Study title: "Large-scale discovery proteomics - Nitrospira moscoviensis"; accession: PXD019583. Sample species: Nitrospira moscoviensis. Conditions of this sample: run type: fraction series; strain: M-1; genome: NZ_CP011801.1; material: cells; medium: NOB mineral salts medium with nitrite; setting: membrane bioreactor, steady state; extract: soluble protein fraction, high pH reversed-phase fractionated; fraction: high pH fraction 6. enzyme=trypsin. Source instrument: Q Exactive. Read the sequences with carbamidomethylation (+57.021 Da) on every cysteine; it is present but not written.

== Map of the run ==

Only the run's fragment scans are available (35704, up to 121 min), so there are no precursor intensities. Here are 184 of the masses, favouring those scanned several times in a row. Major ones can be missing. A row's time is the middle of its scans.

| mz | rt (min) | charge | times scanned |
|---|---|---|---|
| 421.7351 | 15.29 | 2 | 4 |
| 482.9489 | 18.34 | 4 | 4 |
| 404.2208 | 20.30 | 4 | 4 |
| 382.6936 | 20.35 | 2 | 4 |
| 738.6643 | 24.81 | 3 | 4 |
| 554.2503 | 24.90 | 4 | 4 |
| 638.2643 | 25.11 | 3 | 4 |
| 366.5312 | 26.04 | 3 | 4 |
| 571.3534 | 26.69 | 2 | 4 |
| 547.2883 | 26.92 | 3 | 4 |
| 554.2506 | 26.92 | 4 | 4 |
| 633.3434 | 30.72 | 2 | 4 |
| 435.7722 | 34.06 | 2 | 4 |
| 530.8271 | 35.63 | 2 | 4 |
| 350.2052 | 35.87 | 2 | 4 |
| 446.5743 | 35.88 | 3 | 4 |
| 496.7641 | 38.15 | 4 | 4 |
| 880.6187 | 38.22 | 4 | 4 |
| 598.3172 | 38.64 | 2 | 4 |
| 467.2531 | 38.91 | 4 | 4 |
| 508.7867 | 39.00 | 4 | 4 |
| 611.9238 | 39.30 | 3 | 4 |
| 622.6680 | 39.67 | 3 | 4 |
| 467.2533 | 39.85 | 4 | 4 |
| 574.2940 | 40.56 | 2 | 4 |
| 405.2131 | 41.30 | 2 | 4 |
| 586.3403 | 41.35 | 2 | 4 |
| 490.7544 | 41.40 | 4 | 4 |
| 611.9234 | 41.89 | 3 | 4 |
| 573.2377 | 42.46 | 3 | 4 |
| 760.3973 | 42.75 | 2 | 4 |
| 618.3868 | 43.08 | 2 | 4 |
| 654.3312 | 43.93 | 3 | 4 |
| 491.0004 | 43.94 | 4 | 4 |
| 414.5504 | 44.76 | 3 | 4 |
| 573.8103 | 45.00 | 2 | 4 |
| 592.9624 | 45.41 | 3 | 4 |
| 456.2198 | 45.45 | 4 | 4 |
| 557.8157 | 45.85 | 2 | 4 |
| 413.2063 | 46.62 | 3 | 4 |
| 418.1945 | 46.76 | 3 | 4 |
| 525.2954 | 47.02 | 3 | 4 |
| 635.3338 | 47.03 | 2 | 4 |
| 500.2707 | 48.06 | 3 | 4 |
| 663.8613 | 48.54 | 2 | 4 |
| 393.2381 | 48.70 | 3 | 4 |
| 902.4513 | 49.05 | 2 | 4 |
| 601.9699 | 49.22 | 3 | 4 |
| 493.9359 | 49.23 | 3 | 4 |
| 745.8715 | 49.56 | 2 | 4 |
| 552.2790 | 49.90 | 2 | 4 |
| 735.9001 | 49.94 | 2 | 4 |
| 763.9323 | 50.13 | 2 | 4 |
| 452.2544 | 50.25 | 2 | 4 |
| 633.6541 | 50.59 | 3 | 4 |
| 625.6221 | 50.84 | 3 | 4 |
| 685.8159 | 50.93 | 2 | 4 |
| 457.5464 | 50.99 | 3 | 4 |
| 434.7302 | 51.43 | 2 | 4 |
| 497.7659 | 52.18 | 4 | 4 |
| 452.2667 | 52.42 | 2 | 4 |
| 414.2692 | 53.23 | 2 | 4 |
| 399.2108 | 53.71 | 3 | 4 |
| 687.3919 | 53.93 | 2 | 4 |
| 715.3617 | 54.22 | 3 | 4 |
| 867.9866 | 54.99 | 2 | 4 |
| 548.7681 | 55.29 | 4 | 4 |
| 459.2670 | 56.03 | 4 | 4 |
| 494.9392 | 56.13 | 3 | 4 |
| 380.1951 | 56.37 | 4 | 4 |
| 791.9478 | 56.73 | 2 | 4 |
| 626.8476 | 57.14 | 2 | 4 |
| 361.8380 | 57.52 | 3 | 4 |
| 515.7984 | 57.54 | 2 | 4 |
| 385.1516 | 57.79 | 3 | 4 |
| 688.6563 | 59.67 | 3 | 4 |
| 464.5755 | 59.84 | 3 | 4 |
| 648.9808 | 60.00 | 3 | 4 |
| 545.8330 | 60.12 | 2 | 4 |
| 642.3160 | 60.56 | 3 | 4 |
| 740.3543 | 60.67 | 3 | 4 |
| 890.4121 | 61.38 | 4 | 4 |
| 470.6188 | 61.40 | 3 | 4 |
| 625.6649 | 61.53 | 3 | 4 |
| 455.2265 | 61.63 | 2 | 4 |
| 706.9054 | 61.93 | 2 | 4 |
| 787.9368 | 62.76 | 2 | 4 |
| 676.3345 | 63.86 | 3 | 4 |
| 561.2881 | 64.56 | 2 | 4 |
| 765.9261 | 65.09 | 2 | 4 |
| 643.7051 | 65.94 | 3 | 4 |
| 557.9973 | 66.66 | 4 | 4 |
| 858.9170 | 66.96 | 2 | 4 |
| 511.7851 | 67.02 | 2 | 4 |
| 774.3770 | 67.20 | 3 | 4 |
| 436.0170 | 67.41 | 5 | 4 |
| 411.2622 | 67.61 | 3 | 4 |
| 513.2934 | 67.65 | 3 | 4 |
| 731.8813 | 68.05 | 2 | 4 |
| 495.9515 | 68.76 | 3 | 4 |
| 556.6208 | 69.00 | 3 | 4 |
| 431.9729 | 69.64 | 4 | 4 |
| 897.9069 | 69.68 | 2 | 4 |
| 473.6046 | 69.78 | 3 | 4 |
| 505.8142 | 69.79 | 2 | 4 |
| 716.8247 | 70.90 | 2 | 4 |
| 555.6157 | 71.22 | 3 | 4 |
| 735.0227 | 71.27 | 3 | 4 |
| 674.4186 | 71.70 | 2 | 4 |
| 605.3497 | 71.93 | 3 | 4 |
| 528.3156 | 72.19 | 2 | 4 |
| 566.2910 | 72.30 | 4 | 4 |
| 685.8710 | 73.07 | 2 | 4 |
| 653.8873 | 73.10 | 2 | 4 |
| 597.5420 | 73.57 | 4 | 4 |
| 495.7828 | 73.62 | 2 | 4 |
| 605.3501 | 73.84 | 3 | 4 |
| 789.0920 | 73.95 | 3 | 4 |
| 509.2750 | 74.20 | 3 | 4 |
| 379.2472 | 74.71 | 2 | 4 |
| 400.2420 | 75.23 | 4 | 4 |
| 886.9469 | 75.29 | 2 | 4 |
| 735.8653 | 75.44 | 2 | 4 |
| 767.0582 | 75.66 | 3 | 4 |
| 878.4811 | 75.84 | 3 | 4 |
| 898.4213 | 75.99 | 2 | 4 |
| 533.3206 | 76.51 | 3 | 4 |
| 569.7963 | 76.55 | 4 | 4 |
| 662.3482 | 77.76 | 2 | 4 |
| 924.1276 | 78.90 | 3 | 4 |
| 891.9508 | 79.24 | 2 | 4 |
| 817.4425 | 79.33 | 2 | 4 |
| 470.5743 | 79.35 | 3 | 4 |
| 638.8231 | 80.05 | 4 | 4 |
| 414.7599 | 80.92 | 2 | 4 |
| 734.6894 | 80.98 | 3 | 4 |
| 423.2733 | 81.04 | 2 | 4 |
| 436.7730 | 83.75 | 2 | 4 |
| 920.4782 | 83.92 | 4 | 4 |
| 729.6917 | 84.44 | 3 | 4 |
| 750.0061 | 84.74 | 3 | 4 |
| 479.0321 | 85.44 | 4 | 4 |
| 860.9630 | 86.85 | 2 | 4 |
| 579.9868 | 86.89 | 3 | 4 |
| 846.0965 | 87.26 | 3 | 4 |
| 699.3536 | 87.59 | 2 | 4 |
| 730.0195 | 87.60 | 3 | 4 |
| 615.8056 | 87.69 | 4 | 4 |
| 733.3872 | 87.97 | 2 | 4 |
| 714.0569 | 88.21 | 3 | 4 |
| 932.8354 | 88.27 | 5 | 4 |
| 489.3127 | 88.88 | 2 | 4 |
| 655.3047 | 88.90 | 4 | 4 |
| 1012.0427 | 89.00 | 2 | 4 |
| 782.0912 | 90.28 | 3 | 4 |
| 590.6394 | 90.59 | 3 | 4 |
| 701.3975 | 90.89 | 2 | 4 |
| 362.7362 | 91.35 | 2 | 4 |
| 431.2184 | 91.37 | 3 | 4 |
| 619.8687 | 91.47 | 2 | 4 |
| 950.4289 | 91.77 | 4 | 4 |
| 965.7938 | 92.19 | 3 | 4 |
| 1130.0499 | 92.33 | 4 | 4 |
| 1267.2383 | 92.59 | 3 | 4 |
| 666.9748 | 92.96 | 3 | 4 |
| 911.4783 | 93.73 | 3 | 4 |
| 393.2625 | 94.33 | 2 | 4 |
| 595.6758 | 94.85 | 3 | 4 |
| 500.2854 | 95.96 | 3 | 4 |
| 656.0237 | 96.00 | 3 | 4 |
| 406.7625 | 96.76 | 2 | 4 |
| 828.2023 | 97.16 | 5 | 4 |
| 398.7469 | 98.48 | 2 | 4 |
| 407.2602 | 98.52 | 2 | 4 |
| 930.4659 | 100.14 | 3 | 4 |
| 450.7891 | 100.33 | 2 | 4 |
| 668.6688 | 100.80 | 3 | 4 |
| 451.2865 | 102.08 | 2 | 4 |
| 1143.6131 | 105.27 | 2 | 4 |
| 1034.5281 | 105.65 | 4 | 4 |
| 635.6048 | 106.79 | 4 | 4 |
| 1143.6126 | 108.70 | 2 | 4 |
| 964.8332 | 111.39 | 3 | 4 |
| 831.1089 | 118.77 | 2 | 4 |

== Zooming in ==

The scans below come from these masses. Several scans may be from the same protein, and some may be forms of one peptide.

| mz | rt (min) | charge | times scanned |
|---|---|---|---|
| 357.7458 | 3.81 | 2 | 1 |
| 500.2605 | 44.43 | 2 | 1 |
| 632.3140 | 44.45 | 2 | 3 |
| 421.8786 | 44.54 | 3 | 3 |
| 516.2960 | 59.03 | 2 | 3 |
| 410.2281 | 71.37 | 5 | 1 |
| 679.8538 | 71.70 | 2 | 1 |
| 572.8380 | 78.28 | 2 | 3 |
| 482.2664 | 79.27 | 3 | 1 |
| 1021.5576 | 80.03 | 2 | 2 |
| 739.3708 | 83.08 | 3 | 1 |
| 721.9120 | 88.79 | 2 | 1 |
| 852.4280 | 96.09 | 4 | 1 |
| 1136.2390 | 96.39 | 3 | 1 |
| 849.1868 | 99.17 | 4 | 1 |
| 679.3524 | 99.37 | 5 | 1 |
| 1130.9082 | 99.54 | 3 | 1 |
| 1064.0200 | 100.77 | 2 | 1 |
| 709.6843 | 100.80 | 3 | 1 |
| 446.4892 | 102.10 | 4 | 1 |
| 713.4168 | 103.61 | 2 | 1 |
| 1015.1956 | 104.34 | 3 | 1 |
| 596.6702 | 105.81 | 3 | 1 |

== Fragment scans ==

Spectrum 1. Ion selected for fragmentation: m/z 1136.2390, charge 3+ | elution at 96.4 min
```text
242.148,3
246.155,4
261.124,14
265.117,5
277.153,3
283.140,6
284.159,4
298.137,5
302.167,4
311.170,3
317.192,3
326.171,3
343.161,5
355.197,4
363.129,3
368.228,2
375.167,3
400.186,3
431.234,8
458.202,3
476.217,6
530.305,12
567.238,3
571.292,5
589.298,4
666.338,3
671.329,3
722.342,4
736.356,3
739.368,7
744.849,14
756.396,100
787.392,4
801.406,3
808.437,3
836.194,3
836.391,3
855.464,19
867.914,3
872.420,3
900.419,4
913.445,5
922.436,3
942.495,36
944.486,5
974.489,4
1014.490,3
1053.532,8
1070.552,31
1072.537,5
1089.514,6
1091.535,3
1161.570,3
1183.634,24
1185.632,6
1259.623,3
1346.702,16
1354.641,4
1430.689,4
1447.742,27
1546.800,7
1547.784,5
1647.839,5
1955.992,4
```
Top candidate: LM[Oxidation]NTLKQEDGLNDLSATVTYLQSVPEVNAAR (99%)
Fragment matches: 756.396 y7, 942.495 y9, 1070.552 y10, 1447.742 y13, 1183.634 y11, 855.464 y8, 1346.702 y12, 744.849 b13++, 261.124 b2, 530.305 y5, 1053.532 y10-NH3, 431.234 y4, 1546.800 y14, 739.368 y7-NH3, 476.217 b4, 1089.514 b9, 343.161 internal LND, 571.292 b5-H2O, 265.117 internal TY, 974.489 b8, 589.298 b5, 284.159 internal SVP, 246.155 y2, 1430.689 b26-NH3++, 302.167 internal TVT, 836.391 b15-NH3++, 277.153 internal YL, 922.436 b17-NH3++, 375.167 b3, 317.192 y3, 1259.623 b11, 326.171 internal VPE, 458.202 b4-H2O, 363.129 internal M[Oxidation]NT, 311.170 b3-CH4SO, 242.148 internal LQ

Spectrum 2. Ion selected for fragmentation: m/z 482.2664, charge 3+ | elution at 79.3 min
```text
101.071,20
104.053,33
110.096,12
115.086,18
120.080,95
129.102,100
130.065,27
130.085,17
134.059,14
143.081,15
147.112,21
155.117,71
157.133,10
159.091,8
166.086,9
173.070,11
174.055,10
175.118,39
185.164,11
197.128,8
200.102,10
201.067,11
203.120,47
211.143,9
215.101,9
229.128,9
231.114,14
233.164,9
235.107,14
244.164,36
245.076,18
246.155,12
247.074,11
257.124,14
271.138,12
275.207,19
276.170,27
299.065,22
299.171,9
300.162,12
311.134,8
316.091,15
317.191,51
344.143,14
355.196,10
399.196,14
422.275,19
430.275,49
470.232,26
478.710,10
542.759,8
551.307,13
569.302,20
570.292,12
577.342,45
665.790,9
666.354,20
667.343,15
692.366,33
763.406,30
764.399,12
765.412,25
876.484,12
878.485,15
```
Top candidate: AAQQAVIADFLAAR (99%)
Fragment matches: 120.080 imm(F), 317.191 y3, 430.275 y4, 577.342 y5, 175.118 y1, 692.366 y6, 763.406 y7, 470.232 b5, 569.302 b6, 101.071 imm(Q), 115.086 a2, 143.081 b2, 399.196 b4, 246.155 y2, 300.162 y3-NH3, 876.484 y8, 271.138 b3, 299.171 internal QAV, 229.128 y2-NH3

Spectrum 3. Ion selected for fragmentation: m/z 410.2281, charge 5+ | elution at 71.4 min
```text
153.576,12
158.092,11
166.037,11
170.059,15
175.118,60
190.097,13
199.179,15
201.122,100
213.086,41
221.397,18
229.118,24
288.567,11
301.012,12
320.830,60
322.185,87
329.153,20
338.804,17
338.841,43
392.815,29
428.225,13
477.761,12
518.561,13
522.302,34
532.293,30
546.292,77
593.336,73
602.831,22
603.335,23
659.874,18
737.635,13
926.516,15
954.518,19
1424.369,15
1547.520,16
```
Top candidate: RGDLYLHVHILPDPVFR (90%)
Fragment matches: 322.185 y2, 546.292 b9++, 175.118 y1, 603.335 b10++ M+1, 602.831 b10++, 329.153 b3, 954.518 b8, 926.516 a8, 428.225 b7++, 477.761 b8++, 158.092 y1-NH3

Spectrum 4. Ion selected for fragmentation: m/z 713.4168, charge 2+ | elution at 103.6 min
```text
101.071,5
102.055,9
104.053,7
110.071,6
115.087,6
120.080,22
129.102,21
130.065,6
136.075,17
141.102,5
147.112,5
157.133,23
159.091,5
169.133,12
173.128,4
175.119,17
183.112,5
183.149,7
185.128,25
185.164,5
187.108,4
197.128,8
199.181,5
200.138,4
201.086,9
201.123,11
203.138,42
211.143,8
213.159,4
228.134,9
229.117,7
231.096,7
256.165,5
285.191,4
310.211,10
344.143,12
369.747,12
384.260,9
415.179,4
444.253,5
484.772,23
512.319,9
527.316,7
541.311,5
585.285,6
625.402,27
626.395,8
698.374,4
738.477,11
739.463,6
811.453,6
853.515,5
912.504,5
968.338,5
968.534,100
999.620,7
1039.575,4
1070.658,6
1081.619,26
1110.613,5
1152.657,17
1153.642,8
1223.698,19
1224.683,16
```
Top candidate: KGVVQILDDLAALA (99%)
Fragment matches: 968.534 b9, 203.138 y2, 625.402 b6, 1081.619 b10, 185.128 y2-H2O, 484.772 b9++, 1223.698 b12, 1152.657 b11, 369.747 b7++, 344.143 internal LDD, 201.123 internal LD-CO, 738.477 b7, 512.319 b5, 384.260 b4, 228.134 internal VQ, 229.117 internal LD, 853.515 b8, 101.071 imm(Q), 256.165 y3-H2O, 541.311 b10++, 200.138 internal VQ-CO, 285.191 b3, 415.179 internal DDLA

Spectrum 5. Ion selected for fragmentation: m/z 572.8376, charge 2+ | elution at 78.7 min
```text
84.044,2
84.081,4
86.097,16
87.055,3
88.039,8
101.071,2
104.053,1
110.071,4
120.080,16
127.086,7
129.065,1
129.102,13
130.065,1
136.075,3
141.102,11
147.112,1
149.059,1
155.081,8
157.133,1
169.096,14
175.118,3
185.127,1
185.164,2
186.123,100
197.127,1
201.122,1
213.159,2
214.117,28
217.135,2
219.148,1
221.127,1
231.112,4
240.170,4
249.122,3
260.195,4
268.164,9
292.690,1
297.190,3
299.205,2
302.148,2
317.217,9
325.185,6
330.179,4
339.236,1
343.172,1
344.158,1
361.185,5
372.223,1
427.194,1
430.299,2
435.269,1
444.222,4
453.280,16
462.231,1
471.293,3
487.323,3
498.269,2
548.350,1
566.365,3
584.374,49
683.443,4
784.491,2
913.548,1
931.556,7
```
Top candidate: NVFTVPGIGKL (99%)
Fragment matches: 186.123 a2, 584.374 y6, 214.117 b2, 86.097 imm(L/I), 453.280 internal PGIGK, 120.080 imm(F), 268.164 internal PGI, 317.217 y3, 155.081 internal PG, 127.086 internal PG-CO, 931.556 y9, 325.185 internal PGIG, 361.185 b3, 231.112 internal FT-H2O, 260.195 y2, 444.222 b4-H2O, 84.081 imm(K-NH3), 683.443 y7, 249.122 internal FT, 487.323 y5, 87.055 a1, 784.491 y8, 430.299 y4, 299.205 y3-H2O, 344.158 b3-NH3, 343.172 b3-H2O, 292.690 y6++, 197.127 internal VP, 221.127 internal FT-CO, 462.231 b4, 913.548 y9-H2O, 201.122 internal TV

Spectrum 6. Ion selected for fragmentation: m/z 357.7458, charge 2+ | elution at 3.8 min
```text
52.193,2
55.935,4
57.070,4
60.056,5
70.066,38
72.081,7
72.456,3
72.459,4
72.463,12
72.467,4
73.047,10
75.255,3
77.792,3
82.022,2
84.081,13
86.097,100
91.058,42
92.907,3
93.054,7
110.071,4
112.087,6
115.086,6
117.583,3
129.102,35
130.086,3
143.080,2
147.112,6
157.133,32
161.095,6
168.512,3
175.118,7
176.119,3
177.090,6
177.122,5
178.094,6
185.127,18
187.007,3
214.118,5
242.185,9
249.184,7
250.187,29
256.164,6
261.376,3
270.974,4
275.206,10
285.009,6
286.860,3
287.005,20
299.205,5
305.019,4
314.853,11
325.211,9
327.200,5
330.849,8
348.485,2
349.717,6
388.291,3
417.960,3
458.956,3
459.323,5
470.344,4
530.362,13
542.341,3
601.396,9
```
Top candidate: LAAALKK (99%)
Fragment matches: 86.097 imm(L/I), 129.102 y1-H2O, 157.133 a2, 185.127 b2, 530.362 y5, 84.081 imm(K-NH3), 275.206 y2, 601.396 y6, 147.112 y1, 256.164 b3, 459.323 y4, 214.118 internal AAA, 299.205 a4, 327.200 b4, 388.291 y3, 130.086 y1-NH3

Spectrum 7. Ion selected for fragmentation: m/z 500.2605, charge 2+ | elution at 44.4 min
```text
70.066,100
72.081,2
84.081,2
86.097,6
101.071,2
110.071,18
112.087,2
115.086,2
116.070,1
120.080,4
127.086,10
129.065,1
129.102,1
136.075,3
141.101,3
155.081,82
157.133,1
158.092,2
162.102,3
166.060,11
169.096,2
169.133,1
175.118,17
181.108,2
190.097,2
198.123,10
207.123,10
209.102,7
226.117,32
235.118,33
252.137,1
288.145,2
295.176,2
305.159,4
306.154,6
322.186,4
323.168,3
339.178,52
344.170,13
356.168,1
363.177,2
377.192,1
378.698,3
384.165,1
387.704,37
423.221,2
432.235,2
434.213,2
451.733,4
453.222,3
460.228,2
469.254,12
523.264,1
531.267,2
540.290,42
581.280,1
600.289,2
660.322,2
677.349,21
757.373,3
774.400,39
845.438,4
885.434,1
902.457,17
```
Top candidate: PGAPHAFFR (99%)
Fragment matches: 70.066 imm(P), 155.081 b2, 339.178 y5++, 540.290 y4, 774.400 y6, 387.704 y6++, 235.118 internal PH, 226.117 b3, 677.349 y5, 110.071 imm(H), 175.118 y1, 902.457 y8, 469.254 y3, 198.123 a3, 207.123 internal PH-CO, 127.086 a2, 209.102 internal HA, 306.154 internal APH, 120.080 imm(F), 845.438 y7, 451.733 y8++, 322.186 y2, 305.159 b4-H2O, 757.373 y6-NH3, 323.168 b4, 141.101 internal AP-CO, 453.222 internal PHAF, 101.071 internal GA-CO, 158.092 y1-NH3, 423.221 y7++, 112.087 imm(R-NH3), 363.177 internal GAPH, 600.289 internal PHAFF, 181.108 internal HA-CO, 660.322 b7-H2O, 460.228 b5, 295.176 a4, 169.096 internal AP, 432.235 a5, 531.267 b6, 523.264 y4-NH3, 356.168 internal HAF, 129.065 internal GA, 885.434 y8-NH3, 377.192 internal APHA

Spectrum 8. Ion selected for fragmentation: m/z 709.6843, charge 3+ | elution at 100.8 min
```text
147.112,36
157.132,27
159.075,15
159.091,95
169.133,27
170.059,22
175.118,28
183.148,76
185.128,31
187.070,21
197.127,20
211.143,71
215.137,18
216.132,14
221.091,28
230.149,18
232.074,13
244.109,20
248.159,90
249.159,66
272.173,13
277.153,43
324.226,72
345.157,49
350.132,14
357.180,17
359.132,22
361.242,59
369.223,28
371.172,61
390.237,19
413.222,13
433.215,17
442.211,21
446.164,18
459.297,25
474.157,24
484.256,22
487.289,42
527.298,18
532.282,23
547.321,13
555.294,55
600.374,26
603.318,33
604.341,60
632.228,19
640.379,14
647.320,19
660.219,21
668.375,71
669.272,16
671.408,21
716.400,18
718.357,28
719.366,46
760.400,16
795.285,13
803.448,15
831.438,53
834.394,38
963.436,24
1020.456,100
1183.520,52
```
Top candidate: LACPILYIYGEDDGWITK (99%)
Fragment matches: 1020.456 y9, 159.091 imm(W), 248.159 y2, 183.148 internal PI-CO, 324.226 internal PIL, 211.143 internal PI, 668.375 b6, 249.159 internal LY-CO, 371.172 internal CPI, 604.341 y5, 361.242 y3, 555.294 b5, 831.438 b7, 1183.520 y10, 345.157 b3, 719.366 y6, 277.153 internal LY, 487.289 internal PILY, 834.394 y7, 147.112 y1, 185.128 b2, 221.091 internal YG, 157.132 a2, 600.374 internal PILYI, 963.436 y8, 474.157 internal DDGW, 484.256 internal CPIL, 359.132 internal DGW, 442.211 b4, 187.070 internal GE, 197.127 internal IT-H2O, 390.237 internal ILY, 230.149 y2-H2O, 215.137 internal IT, 527.298 a5, 159.075 internal GE-CO, 803.448 a7, 640.379 a6, 350.132 internal YGE, 547.321 y4, 232.074 internal AC

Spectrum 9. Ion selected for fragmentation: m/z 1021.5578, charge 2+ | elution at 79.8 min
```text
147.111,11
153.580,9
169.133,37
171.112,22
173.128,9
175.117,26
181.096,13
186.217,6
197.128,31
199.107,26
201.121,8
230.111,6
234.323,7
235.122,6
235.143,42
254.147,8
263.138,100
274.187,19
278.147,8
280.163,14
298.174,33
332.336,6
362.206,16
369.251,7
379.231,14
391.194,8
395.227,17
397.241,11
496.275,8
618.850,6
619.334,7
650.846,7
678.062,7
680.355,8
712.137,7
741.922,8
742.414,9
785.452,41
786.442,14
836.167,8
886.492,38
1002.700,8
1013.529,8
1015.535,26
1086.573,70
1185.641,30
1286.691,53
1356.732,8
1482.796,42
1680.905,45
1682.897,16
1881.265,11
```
Top candidate: VYVPTPVTVAETPTLAEVR (99%)
Fragment matches: 263.138 b2, 1086.573 y10, 1286.691 y12, 1680.905 y16, 1482.796 y14, 235.143 a2, 785.452 y7, 886.492 y8, 169.133 internal VP-CO, 298.174 internal VPT, 197.128 internal VP, 1185.641 y11, 175.117 y1, 199.107 internal PT, 1015.535 y9, 171.112 internal VA, 274.187 y2, 395.227 internal VPTP, 362.206 b3, 280.163 internal VPT-H2O, 181.096 internal PT-H2O, 397.241 internal PVTV, 173.128 internal VT-CO, 201.121 internal VT, 496.275 internal PTPVT

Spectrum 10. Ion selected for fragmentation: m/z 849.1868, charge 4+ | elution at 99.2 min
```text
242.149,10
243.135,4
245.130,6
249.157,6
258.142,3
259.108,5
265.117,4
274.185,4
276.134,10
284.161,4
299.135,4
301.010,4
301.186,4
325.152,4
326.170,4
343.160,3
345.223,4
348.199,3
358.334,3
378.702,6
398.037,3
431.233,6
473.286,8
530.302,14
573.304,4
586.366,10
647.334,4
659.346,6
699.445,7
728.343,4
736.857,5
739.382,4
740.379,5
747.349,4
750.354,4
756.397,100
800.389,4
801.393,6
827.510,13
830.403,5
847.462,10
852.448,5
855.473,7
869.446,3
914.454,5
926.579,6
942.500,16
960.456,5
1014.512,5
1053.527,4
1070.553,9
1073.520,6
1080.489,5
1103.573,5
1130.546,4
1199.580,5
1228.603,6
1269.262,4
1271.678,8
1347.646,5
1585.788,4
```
Top candidate: LMNTLKQEDGLNDLSATVTYLQSVPEVNAAR selected as M+3 (90%)
Fragment matches: 756.397 y7, 942.500 y9, 530.302 y5, 242.149 internal LQ, 1070.553 y10, 855.473 y8, 378.702 y7++, 659.346 y6, 1073.520 b9, 245.130 b2, 431.233 y4, 736.857 b13++, 1014.512 b19-NH3++, 740.379 y7-NH3 M+1, 1130.546 b10, 1053.527 y10-NH3, 1585.788 b14, 728.343 b13-NH3++, 326.170 internal VPE, 265.117 internal TY, 573.304 b5, 739.382 y7-NH3, 284.161 internal SVP, 343.160 internal LND

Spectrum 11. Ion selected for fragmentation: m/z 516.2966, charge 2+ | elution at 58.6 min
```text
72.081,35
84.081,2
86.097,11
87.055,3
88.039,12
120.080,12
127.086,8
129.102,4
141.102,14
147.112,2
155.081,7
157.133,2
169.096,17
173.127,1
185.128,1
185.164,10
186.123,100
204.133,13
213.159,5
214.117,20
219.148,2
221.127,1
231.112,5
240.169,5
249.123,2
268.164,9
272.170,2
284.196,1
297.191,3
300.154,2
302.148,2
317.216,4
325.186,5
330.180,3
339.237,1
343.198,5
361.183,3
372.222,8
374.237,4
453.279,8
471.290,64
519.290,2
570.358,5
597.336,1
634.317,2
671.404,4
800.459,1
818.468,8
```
Compared with scan 5, the neutral mass is about 113.08 Da lighter. Recurring here: that scan's b2 and b3. Shifted by that mass: that scan's y2 to 147.112 (y1 here), y3 to 204.133 (y2 here), y4 to 317.216 (y3 here), y5 to 374.237 (y4 here), y6 to 471.290 (y5 here).
Top candidate: NVFTVPGIGK (99%)
Fragment matches: 186.123 a2, 471.290 y5, 72.081 imm(V), 214.117 b2, 204.133 y2, 120.080 imm(F), 86.097 imm(L/I), 268.164 internal PGI, 818.468 y8, 127.086 internal PG-CO, 155.081 internal PG, 570.358 y6, 325.186 internal PGIG, 231.112 internal FT-H2O, 317.216 y3, 671.404 y7, 129.102 y1-H2O, 374.237 y4, 361.183 b3, 87.055 a1, 249.123 internal FT, 147.112 y1, 84.081 imm(K-NH3), 800.459 y8-H2O, 221.127 internal FT-CO
Probable co-eluting peptide: VLAIDFPAGK (2+), giving 213.159 b2, 284.196 b3, 372.222 y4, 519.290 y5, 634.317 y6

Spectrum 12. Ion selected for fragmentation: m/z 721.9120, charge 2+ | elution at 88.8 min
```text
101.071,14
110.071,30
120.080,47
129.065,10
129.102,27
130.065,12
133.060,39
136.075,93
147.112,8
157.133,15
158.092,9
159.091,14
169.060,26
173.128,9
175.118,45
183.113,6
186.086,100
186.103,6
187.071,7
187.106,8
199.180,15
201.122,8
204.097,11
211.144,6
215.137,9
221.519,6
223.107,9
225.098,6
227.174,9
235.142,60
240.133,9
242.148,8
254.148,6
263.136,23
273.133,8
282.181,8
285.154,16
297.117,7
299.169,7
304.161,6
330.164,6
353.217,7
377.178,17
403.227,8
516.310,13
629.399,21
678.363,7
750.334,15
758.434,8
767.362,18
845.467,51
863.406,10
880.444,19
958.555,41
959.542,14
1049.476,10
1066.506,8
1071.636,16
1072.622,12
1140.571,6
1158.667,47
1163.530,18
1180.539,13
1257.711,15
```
Top candidate: GQVSLLSEILVER (99%)
Fragment matches: 186.086 b2, 845.467 y7, 1158.667 y10, 175.118 y1, 958.555 y8, 169.060 b2-NH3, 629.399 y5, 1071.636 y9, 285.154 b3, 101.071 imm(Q), 516.310 y4, 158.092 a2, 403.227 y3, 758.434 y6, 330.164 internal LSE, 304.161 y2

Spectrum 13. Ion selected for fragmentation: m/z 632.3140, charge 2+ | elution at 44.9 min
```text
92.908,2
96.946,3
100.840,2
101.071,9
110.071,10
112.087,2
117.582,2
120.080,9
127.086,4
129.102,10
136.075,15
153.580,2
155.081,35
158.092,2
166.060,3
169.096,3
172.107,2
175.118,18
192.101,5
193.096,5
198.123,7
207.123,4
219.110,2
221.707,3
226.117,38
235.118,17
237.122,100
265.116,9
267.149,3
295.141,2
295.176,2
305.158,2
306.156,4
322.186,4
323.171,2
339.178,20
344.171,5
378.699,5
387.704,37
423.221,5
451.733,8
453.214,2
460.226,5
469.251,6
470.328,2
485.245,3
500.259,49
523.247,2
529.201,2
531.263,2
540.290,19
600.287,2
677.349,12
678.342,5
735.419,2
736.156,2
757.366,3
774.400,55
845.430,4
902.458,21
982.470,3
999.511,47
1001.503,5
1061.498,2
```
Against scan 7, the neutral mass is about 264.11 Da heavier. Recurring here: scan 7's y5, y5++, y6, y6++, y7, y7++, y8 and y8++.
Top candidate: TYPGAPHAFFR (99%)
Fragment matches: 237.122 a2, 774.400 y6, 500.259 y9++, 999.511 y9, 226.117 internal PGA, 387.704 y6++, 155.081 internal PG, 902.458 y8, 339.178 y5++, 540.290 y4, 175.118 y1, 235.118 internal PH, 136.075 imm(Y), 677.349 y5, 110.071 imm(H), 120.080 imm(F), 265.116 b2, 451.733 y8++, 469.251 y3, 423.221 y7++, 460.226 internal PGAPH, 845.430 y7, 127.086 internal PG-CO, 207.123 internal PH-CO, 306.156 internal APH, 322.186 y2, 757.366 y6-NH3, 169.096 internal AP, 267.149 internal FF-CO, 112.087 imm(R-NH3), 600.287 internal PHAFF, 531.263 internal PGAPHA, 158.092 y1-NH3, 295.141 internal FF, 305.158 y2-NH3, 219.110 internal AF, 323.171 internal PGAP

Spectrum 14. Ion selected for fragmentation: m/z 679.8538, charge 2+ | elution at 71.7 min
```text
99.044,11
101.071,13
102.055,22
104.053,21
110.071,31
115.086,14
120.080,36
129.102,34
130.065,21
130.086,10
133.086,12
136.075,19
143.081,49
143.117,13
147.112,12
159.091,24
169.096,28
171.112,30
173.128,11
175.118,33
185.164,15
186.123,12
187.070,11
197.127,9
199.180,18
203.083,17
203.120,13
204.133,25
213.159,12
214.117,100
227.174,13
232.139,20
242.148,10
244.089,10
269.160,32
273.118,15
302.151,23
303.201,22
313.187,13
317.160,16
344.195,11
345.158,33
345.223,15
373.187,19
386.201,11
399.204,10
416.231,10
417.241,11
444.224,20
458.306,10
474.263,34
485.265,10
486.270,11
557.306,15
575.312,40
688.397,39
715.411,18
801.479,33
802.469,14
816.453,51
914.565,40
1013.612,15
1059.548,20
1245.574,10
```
Top candidate: LGEGWTEQIIGR (99%)
Fragment matches: 816.453 y7, 175.118 y1, 171.112 b2, 159.091 imm(W), 102.055 imm(E), 232.139 y2, 1059.548 y9, 715.411 y6, 345.223 y3, 101.071 imm(Q), 143.117 a2, 458.306 y4
Probable co-eluting peptide: AAAMVLIITGNVGK (2+), giving 143.081 b2, 147.112 y1, 204.133 y2, 214.117 b3, 303.201 y3, 345.158 b4, 417.241 y4, 444.224 b5, 474.263 y5, 557.306 b6, 575.312 y6, 688.397 y7, 801.479 y8, 914.565 y9

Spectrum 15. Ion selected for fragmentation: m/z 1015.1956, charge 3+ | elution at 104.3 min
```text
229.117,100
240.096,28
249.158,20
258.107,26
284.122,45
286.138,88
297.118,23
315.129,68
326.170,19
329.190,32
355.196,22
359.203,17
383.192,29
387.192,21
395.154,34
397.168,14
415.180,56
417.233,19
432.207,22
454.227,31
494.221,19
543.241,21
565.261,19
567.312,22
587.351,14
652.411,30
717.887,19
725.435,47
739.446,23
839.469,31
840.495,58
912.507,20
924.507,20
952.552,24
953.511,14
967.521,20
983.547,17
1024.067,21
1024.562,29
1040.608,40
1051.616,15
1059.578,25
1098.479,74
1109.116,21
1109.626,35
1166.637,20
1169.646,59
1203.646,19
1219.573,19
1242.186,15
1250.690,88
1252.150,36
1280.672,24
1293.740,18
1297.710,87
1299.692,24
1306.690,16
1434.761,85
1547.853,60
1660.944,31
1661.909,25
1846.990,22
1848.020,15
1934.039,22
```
Top candidate: DLGEQPADVALSWLLHQETVTSPIIGPR selected as M+1 (99%)
Fragment matches: 229.117 b2, 1250.690 y23++, 286.138 b3, 1297.710 y12, 1434.761 y13, 315.129 internal GEQ, 1547.853 y14, 1169.646 y11, 840.495 y8, 415.180 b4, 284.122 internal PAD, 1040.608 y10, 1109.626 y20++ M+1, 329.190 y3, 1660.944 y15, 454.227 internal PADVA, 652.411 y6, 383.192 internal PADV, 1024.562 y18++ M+1, 240.096 internal EQ-H2O, 258.107 internal EQ, 1059.578 y19++, 1280.672 y12-NH3, 297.118 internal GEQ-H2O, 739.446 y7, 1934.039 y17, 567.312 internal PADVAL, 1846.990 y16, 543.241 b5, 1024.067 y18++, 1109.116 y20++, 967.521 y17++, 1166.637 y21++, 717.887 y13++, 1242.186 y23-NH3++, 397.168 b4-H2O

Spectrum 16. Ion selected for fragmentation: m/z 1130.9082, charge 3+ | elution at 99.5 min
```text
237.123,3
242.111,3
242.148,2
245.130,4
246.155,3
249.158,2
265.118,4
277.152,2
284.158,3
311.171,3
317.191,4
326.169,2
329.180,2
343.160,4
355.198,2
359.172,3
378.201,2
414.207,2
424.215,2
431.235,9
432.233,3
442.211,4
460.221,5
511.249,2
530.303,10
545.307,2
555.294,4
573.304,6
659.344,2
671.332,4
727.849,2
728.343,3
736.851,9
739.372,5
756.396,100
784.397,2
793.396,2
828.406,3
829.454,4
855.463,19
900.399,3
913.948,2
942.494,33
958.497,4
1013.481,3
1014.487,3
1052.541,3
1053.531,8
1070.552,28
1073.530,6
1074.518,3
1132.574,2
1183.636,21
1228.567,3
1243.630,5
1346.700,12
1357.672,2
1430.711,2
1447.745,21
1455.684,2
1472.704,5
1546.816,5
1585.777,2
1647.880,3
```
Relative to scan 1, the neutral mass is about 15.99 Da lighter. Recurring here: scan 1's y7, y8, y9, y10, y11, y12, y13 and y14. Shifted by that mass: scan 1's b2 to 245.130, b3 to 359.172, b4 to 460.221, b5 to 573.304, b8 to 958.497.
Top candidate: LMNTLKQEDGLNDLSATVTYLQSVPEVNAAR (99%)
Fragment matches: 756.396 y7, 942.494 y9, 1070.552 y10, 1447.745 y13, 1183.636 y11, 855.463 y8, 1346.700 y12, 530.303 y5, 736.851 b13++, 431.235 y4, 1053.531 y10-NH3, 1073.530 b9, 573.304 b5, 739.372 y7-NH3, 460.221 b4, 1472.704 b13, 1546.816 y14, 1243.630 b11, 245.130 b2, 343.160 internal LND, 555.294 b5-H2O, 317.191 y3, 958.497 b8, 442.211 b4-H2O, 829.454 b7, 265.118 internal TY, 284.158 internal SVP, 237.123 internal TY-CO, 311.171 internal NTL-H2O, 1052.541 y10-H2O, 1014.487 b19-NH3++, 359.172 b3, 828.406 b15-NH3++, 728.343 b13-NH3++, 246.155 y2, 242.148 internal LQ, 511.249 internal PEVNA, 1585.777 b14, 329.180 internal NTL, 913.948 b17-H2O++, 727.849 b13-H2O++, 378.201 internal TYL, 1357.672 b12, 659.344 y6, 793.396 b14++, 784.397 b14-H2O++, 249.158 internal YL-CO, 1455.684 b13-NH3, 1430.711 y13-NH3, 545.307 a5, 326.169 internal VPE, 414.207 y4-NH3, 277.152 internal YL

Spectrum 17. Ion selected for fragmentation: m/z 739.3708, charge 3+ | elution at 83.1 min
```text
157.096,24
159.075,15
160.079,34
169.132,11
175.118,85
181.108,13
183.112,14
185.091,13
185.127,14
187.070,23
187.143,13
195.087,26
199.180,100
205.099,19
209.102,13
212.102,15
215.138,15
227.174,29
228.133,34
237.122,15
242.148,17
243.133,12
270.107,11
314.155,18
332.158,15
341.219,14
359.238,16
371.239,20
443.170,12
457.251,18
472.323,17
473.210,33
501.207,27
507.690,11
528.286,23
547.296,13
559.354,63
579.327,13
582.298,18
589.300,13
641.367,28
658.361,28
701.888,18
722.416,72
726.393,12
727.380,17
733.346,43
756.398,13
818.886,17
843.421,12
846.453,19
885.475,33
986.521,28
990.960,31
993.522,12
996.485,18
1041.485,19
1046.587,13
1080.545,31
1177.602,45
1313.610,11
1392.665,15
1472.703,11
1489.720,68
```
Top candidate: LLYEAHPGDYATYYSLALR (99%)
Fragment matches: 199.180 a2, 175.118 y1, 722.416 y6, 1489.720 y13, 559.354 y5, 885.475 y7, 227.174 b2, 986.521 y8, 501.207 internal YEAH, 996.485 b9, 472.323 y4, 727.380 b6, 359.238 y3, 1392.665 y12, 1472.703 y13-NH3, 1313.610 b12-H2O, 270.107 internal PGD

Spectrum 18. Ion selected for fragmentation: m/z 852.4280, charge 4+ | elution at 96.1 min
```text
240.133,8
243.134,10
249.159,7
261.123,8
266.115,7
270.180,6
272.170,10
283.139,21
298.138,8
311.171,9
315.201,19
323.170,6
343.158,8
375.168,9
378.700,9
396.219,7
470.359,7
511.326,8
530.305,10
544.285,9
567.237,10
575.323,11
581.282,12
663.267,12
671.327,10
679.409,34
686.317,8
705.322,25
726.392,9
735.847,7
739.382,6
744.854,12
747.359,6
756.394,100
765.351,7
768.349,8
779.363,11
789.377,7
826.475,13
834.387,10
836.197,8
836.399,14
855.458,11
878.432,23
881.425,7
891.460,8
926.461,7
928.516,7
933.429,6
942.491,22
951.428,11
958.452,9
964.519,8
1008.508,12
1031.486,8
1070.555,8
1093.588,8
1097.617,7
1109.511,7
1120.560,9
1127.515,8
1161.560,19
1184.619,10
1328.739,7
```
The same neutral mass as scan 1, at another charge and at about the same time. Recurring here: that scan's b2, b3, b13++, y5, y7, y8, y9 and y10.
Top candidate: LM[Oxidation]NTLKQEDGLNDLSATVTYLQSVPEVNAAR (90%)
Fragment matches: 756.394 y7, 942.491 y9, 836.399 b15-NH3++, 744.854 b13++, 1008.508 y19-H2O++, 855.458 y8, 530.305 y5, 375.168 b3, 311.171 b3-CH4SO, 378.700 y7++, 1070.555 y10, 261.123 b2, 343.158 internal LND, 735.847 b13-H2O++, 739.382 y7-NH3

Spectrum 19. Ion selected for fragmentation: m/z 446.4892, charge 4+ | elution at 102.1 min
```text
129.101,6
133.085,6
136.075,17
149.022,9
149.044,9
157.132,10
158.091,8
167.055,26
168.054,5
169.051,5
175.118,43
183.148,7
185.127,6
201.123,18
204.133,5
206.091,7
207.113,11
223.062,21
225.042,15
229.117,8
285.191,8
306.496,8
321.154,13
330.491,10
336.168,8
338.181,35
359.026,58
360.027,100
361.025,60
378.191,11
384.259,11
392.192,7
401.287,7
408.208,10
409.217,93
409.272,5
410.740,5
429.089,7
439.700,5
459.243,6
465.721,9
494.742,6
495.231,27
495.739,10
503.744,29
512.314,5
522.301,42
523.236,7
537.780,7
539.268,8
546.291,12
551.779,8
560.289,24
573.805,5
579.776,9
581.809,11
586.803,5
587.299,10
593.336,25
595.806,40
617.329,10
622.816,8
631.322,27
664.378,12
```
Relative to scan 4, the neutral mass is about 357.11 Da heavier. Recurring here: that scan's b3, b4 and b5.
Top candidate: KGVVQILDDLAALAYR and a calcium ion in place of two protons (+37.947 Da), position not fixed by the fragments (90%)
Fragment matches: 409.217 y3, 175.118 y1, 522.301 y4, 595.806 b11++, 338.181 y2, 503.744 b9++, 495.231 b9-NH3++, 631.322 b12++, 593.336 y5, 560.289 b10++, 201.123 internal LD-CO, 136.075 imm(Y), 321.154 y2-NH3, 664.378 y6, 384.259 b4, 587.299 b11-NH3++, 157.132 internal LA-CO, 465.721 y8++, 579.776 y10++, 229.117 internal LD, 158.091 y1-NH3, 622.816 b12-NH3++, 285.191 b3, 551.779 b10-NH3++, 523.236 y9++, 392.192 y3-NH3, 494.742 b9-H2O++, 185.127 internal LA, 512.314 b5, 586.803 b11-H2O++

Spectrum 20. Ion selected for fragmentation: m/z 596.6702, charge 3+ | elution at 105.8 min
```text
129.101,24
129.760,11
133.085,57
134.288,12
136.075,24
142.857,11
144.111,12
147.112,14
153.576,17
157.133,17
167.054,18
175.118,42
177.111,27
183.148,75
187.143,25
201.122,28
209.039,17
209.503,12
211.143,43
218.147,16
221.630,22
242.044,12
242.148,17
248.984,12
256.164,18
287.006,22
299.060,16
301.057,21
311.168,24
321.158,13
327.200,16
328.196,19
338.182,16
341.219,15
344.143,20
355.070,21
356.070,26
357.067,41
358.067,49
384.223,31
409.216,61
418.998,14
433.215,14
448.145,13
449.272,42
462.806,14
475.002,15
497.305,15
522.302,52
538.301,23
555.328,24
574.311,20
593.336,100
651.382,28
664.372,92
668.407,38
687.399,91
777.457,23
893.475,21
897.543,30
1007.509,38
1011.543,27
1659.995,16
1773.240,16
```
Relative to scan 19, the neutral mass is about 5.06 Da heavier. Recurring here: that scan's y1, y2, y3, y4, y5 and y6.
Top candidate: [Carbamyl]-KGVVQILDDLAALAYR (55%); alternatively none of these (45%)
Fragment matches: 593.336 y5, 664.372 y6, 409.216 y3, 522.302 y4, 175.118 y1, 668.407 b6, 1007.509 y9, 384.223 internal GVVQ, 651.382 b6-NH3, 1011.543 b9, 555.328 b5, 136.075 imm(Y), 311.168 b3-NH3, 538.301 b5-NH3, 777.457 y7, 344.143 internal LDD, 328.196 b3, 256.164 internal GVV, 338.182 y2, 327.200 internal VVQ, 341.219 internal VQI, 321.158 y2-NH3, 144.111 a1

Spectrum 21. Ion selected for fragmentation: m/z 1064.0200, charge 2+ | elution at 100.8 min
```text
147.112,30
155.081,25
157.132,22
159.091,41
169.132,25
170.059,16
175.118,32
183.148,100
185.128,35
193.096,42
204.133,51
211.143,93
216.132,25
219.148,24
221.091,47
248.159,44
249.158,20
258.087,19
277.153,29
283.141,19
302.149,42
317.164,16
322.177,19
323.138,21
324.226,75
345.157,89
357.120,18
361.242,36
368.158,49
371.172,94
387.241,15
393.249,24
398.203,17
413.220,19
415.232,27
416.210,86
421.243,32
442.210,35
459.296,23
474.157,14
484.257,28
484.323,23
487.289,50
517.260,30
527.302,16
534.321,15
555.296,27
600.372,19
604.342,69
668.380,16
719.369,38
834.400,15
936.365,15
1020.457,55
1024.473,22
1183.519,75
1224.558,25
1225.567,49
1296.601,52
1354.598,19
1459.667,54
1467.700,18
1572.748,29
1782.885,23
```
The same neutral mass as scan 8, at another charge and at about the same time. The peaks in common include that scan's y1, y2, y3, y5, y6, y7, y9 and y10.
Top candidate: LACPILYIYGEDDGWITK (99%)
Fragment matches: 371.172 internal CPI, 345.157 b3, 324.226 internal PIL, 1183.519 y10, 604.342 y5, 1020.457 y9, 1459.667 y12, 1296.601 y11, 487.289 internal PILY, 248.159 y2, 159.091 imm(W), 719.369 y6, 361.242 y3, 442.210 b4, 185.128 b2, 147.112 y1, 1572.748 y13, 484.257 internal CPIL, 555.296 b5, 1782.885 y15, 157.132 a2, 600.372 internal PILYI, 668.380 b6, 527.302 a5, 317.164 a3, 834.400 y7, 474.157 internal DDGW

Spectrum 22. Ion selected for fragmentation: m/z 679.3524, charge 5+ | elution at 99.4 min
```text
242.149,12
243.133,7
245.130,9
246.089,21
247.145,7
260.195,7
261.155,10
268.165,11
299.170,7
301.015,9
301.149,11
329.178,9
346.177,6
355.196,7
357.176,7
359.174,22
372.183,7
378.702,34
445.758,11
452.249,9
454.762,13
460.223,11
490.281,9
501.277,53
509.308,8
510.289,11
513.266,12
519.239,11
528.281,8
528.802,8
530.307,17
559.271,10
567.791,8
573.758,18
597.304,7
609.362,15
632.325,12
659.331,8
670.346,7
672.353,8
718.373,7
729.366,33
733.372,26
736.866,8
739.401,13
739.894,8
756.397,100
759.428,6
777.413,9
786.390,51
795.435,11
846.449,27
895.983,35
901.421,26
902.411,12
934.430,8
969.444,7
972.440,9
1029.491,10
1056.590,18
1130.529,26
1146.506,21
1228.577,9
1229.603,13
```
Top candidate: LMNTLKQEDGLNDLSATVTYLQSVPEVNAAR selected as M+2 (55%); alternatively none of these (45%)
Fragment matches: 756.397 y7, 378.702 y7++, 1130.529 b10, 359.174 b3, 530.307 y5, 460.223 b4, 245.130 b2, 736.866 b13++, 670.346 b12-H2O++

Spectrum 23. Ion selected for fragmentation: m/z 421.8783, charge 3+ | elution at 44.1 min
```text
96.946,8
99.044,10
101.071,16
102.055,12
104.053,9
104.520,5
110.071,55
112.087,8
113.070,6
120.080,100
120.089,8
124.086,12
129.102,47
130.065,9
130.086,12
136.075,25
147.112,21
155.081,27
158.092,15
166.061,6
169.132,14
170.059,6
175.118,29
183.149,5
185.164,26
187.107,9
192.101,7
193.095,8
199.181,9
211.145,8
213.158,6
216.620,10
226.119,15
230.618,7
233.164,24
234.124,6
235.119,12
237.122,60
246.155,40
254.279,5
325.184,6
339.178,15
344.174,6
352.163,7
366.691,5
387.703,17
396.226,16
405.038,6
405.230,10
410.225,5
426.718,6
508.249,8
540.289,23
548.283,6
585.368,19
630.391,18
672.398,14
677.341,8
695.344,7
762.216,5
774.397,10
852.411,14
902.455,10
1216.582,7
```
The same neutral mass as scan 13, in a different charge state. Recurring here: that scan's y1, y4, y5, y5++, y6, y6++ and y8.
Top candidate: TYPGAPHAFFR (99%)
Fragment matches: 120.080 imm(F), 237.122 a2, 110.071 imm(H), 175.118 y1, 136.075 imm(Y), 540.289 y4, 387.703 y6++, 158.092 y1-NH3, 339.178 y5++, 226.119 internal PGA, 774.397 y6, 902.455 y8, 112.087 imm(R-NH3), 677.341 y5

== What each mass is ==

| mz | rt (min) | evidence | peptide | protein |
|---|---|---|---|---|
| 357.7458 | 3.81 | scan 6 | LAAALKK | Dienelactone hydrolase-like enzyme (A0A0K2GA41) |
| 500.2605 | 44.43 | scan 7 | PGAPHAFFR | Dienelactone hydrolase-like enzyme (A0A0K2GA41) |
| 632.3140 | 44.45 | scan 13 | TYPGAPHAFFR | Dienelactone hydrolase-like enzyme (A0A0K2GA41) |
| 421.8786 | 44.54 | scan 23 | TYPGAPHAFFR | Dienelactone hydrolase-like enzyme (A0A0K2GA41) |
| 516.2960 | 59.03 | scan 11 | NVFTVPGIGK | hupB |
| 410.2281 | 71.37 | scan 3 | RGDLYLHVHILPDPVFR | dnaJ |
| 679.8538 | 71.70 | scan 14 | LGEGWTEQIIGR | Putative Aldo-keto reductase (A0A0K2GDJ8) |
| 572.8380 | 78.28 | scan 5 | NVFTVPGIGKL | hupB |
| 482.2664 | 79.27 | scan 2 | AAQQAVIADFLAAR | Polymerase beta nucleotidyltransferase domain-containing protein (A0A0K2GDX1) |
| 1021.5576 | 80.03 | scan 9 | VYVPTPVTVAETPTLAEVR | PilZ domain-containing protein (A0A0K2GG24) |
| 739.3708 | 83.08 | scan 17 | LLYEAHPGDYATYYSLALR | Polymerase beta nucleotidyltransferase domain-containing protein (A0A0K2GDX1) |
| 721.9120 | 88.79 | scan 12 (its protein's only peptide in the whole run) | GQVSLLSEILVER | FIST C-domain domain-containing protein (A0A0K2G6V2) (rests on one peptide) |
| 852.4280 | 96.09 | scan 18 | LM[Oxidation]NTLKQEDGLNDLSATVTYLQSVPEVNAAR | Dienelactone hydrolase-like enzyme (A0A0K2GA41) |
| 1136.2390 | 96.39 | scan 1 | LM[Oxidation]NTLKQEDGLNDLSATVTYLQSVPEVNAAR | Dienelactone hydrolase-like enzyme (A0A0K2GA41) |
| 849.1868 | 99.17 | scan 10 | LMNTLKQEDGLNDLSATVTYLQSVPEVNAAR selected as M+3 | Dienelactone hydrolase-like enzyme (A0A0K2GA41) |
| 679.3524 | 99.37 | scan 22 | LMNTLKQEDGLNDLSATVTYLQSVPEVNAAR selected as M+2 (uncertain) | Dienelactone hydrolase-like enzyme (A0A0K2GA41), if the peptide is right |
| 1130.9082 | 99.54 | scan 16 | LMNTLKQEDGLNDLSATVTYLQSVPEVNAAR | Dienelactone hydrolase-like enzyme (A0A0K2GA41) |
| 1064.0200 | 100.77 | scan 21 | LACPILYIYGEDDGWITK | Dienelactone hydrolase-like enzyme (A0A0K2GA41) |
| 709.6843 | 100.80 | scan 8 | LACPILYIYGEDDGWITK | Dienelactone hydrolase-like enzyme (A0A0K2GA41) |
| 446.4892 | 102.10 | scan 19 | KGVVQILDDLAALAYR, carrying a calcium ion in place of two protons (+37.947 Da) at an undetermined site | hupB |
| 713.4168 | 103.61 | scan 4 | KGVVQILDDLAALA | hupB |
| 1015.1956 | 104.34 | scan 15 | DLGEQPADVALSWLLHQETVTSPIIGPR selected as M+1 | Putative Aldo-keto reductase (A0A0K2GDJ8) |
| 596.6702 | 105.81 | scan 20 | [Carbamyl]-KGVVQILDDLAALAYR (uncertain) | hupB, if the peptide is right |

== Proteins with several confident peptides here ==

- Scans 1, 6, 7, 8, 10, 13, 16, 18, 21 and 23: 5 peptides of Dienelactone hydrolase-like enzyme (NITMOv2_1414, A0A0K2GA41). These scans cover residues 86-116, 159-176, 182-188 and 197-207 of its 235 residues. Scan 22 may belong here too.
- Scans 2 and 17: 2 peptides of Polymerase beta nucleotidyltransferase domain-containing protein (NITMOv2_2741, A0A0K2GDX1). These scans cover residues 94-112 and 122-135 of its 138 residues.
- Scans 4, 5, 11 and 19: 4 peptides of Viral histone-like protein (hupB, A0A0K2GIF8). These scans cover residues 23-38 and 42-52 of its 96 residues. Scan 20 may belong here too.
- Scans 14 and 15: 2 peptides of Putative Aldo-keto reductase (NITMOv2_2276, A0A0K2GDJ8). These scans cover residues 47-58 and 244-271 of its 312 residues.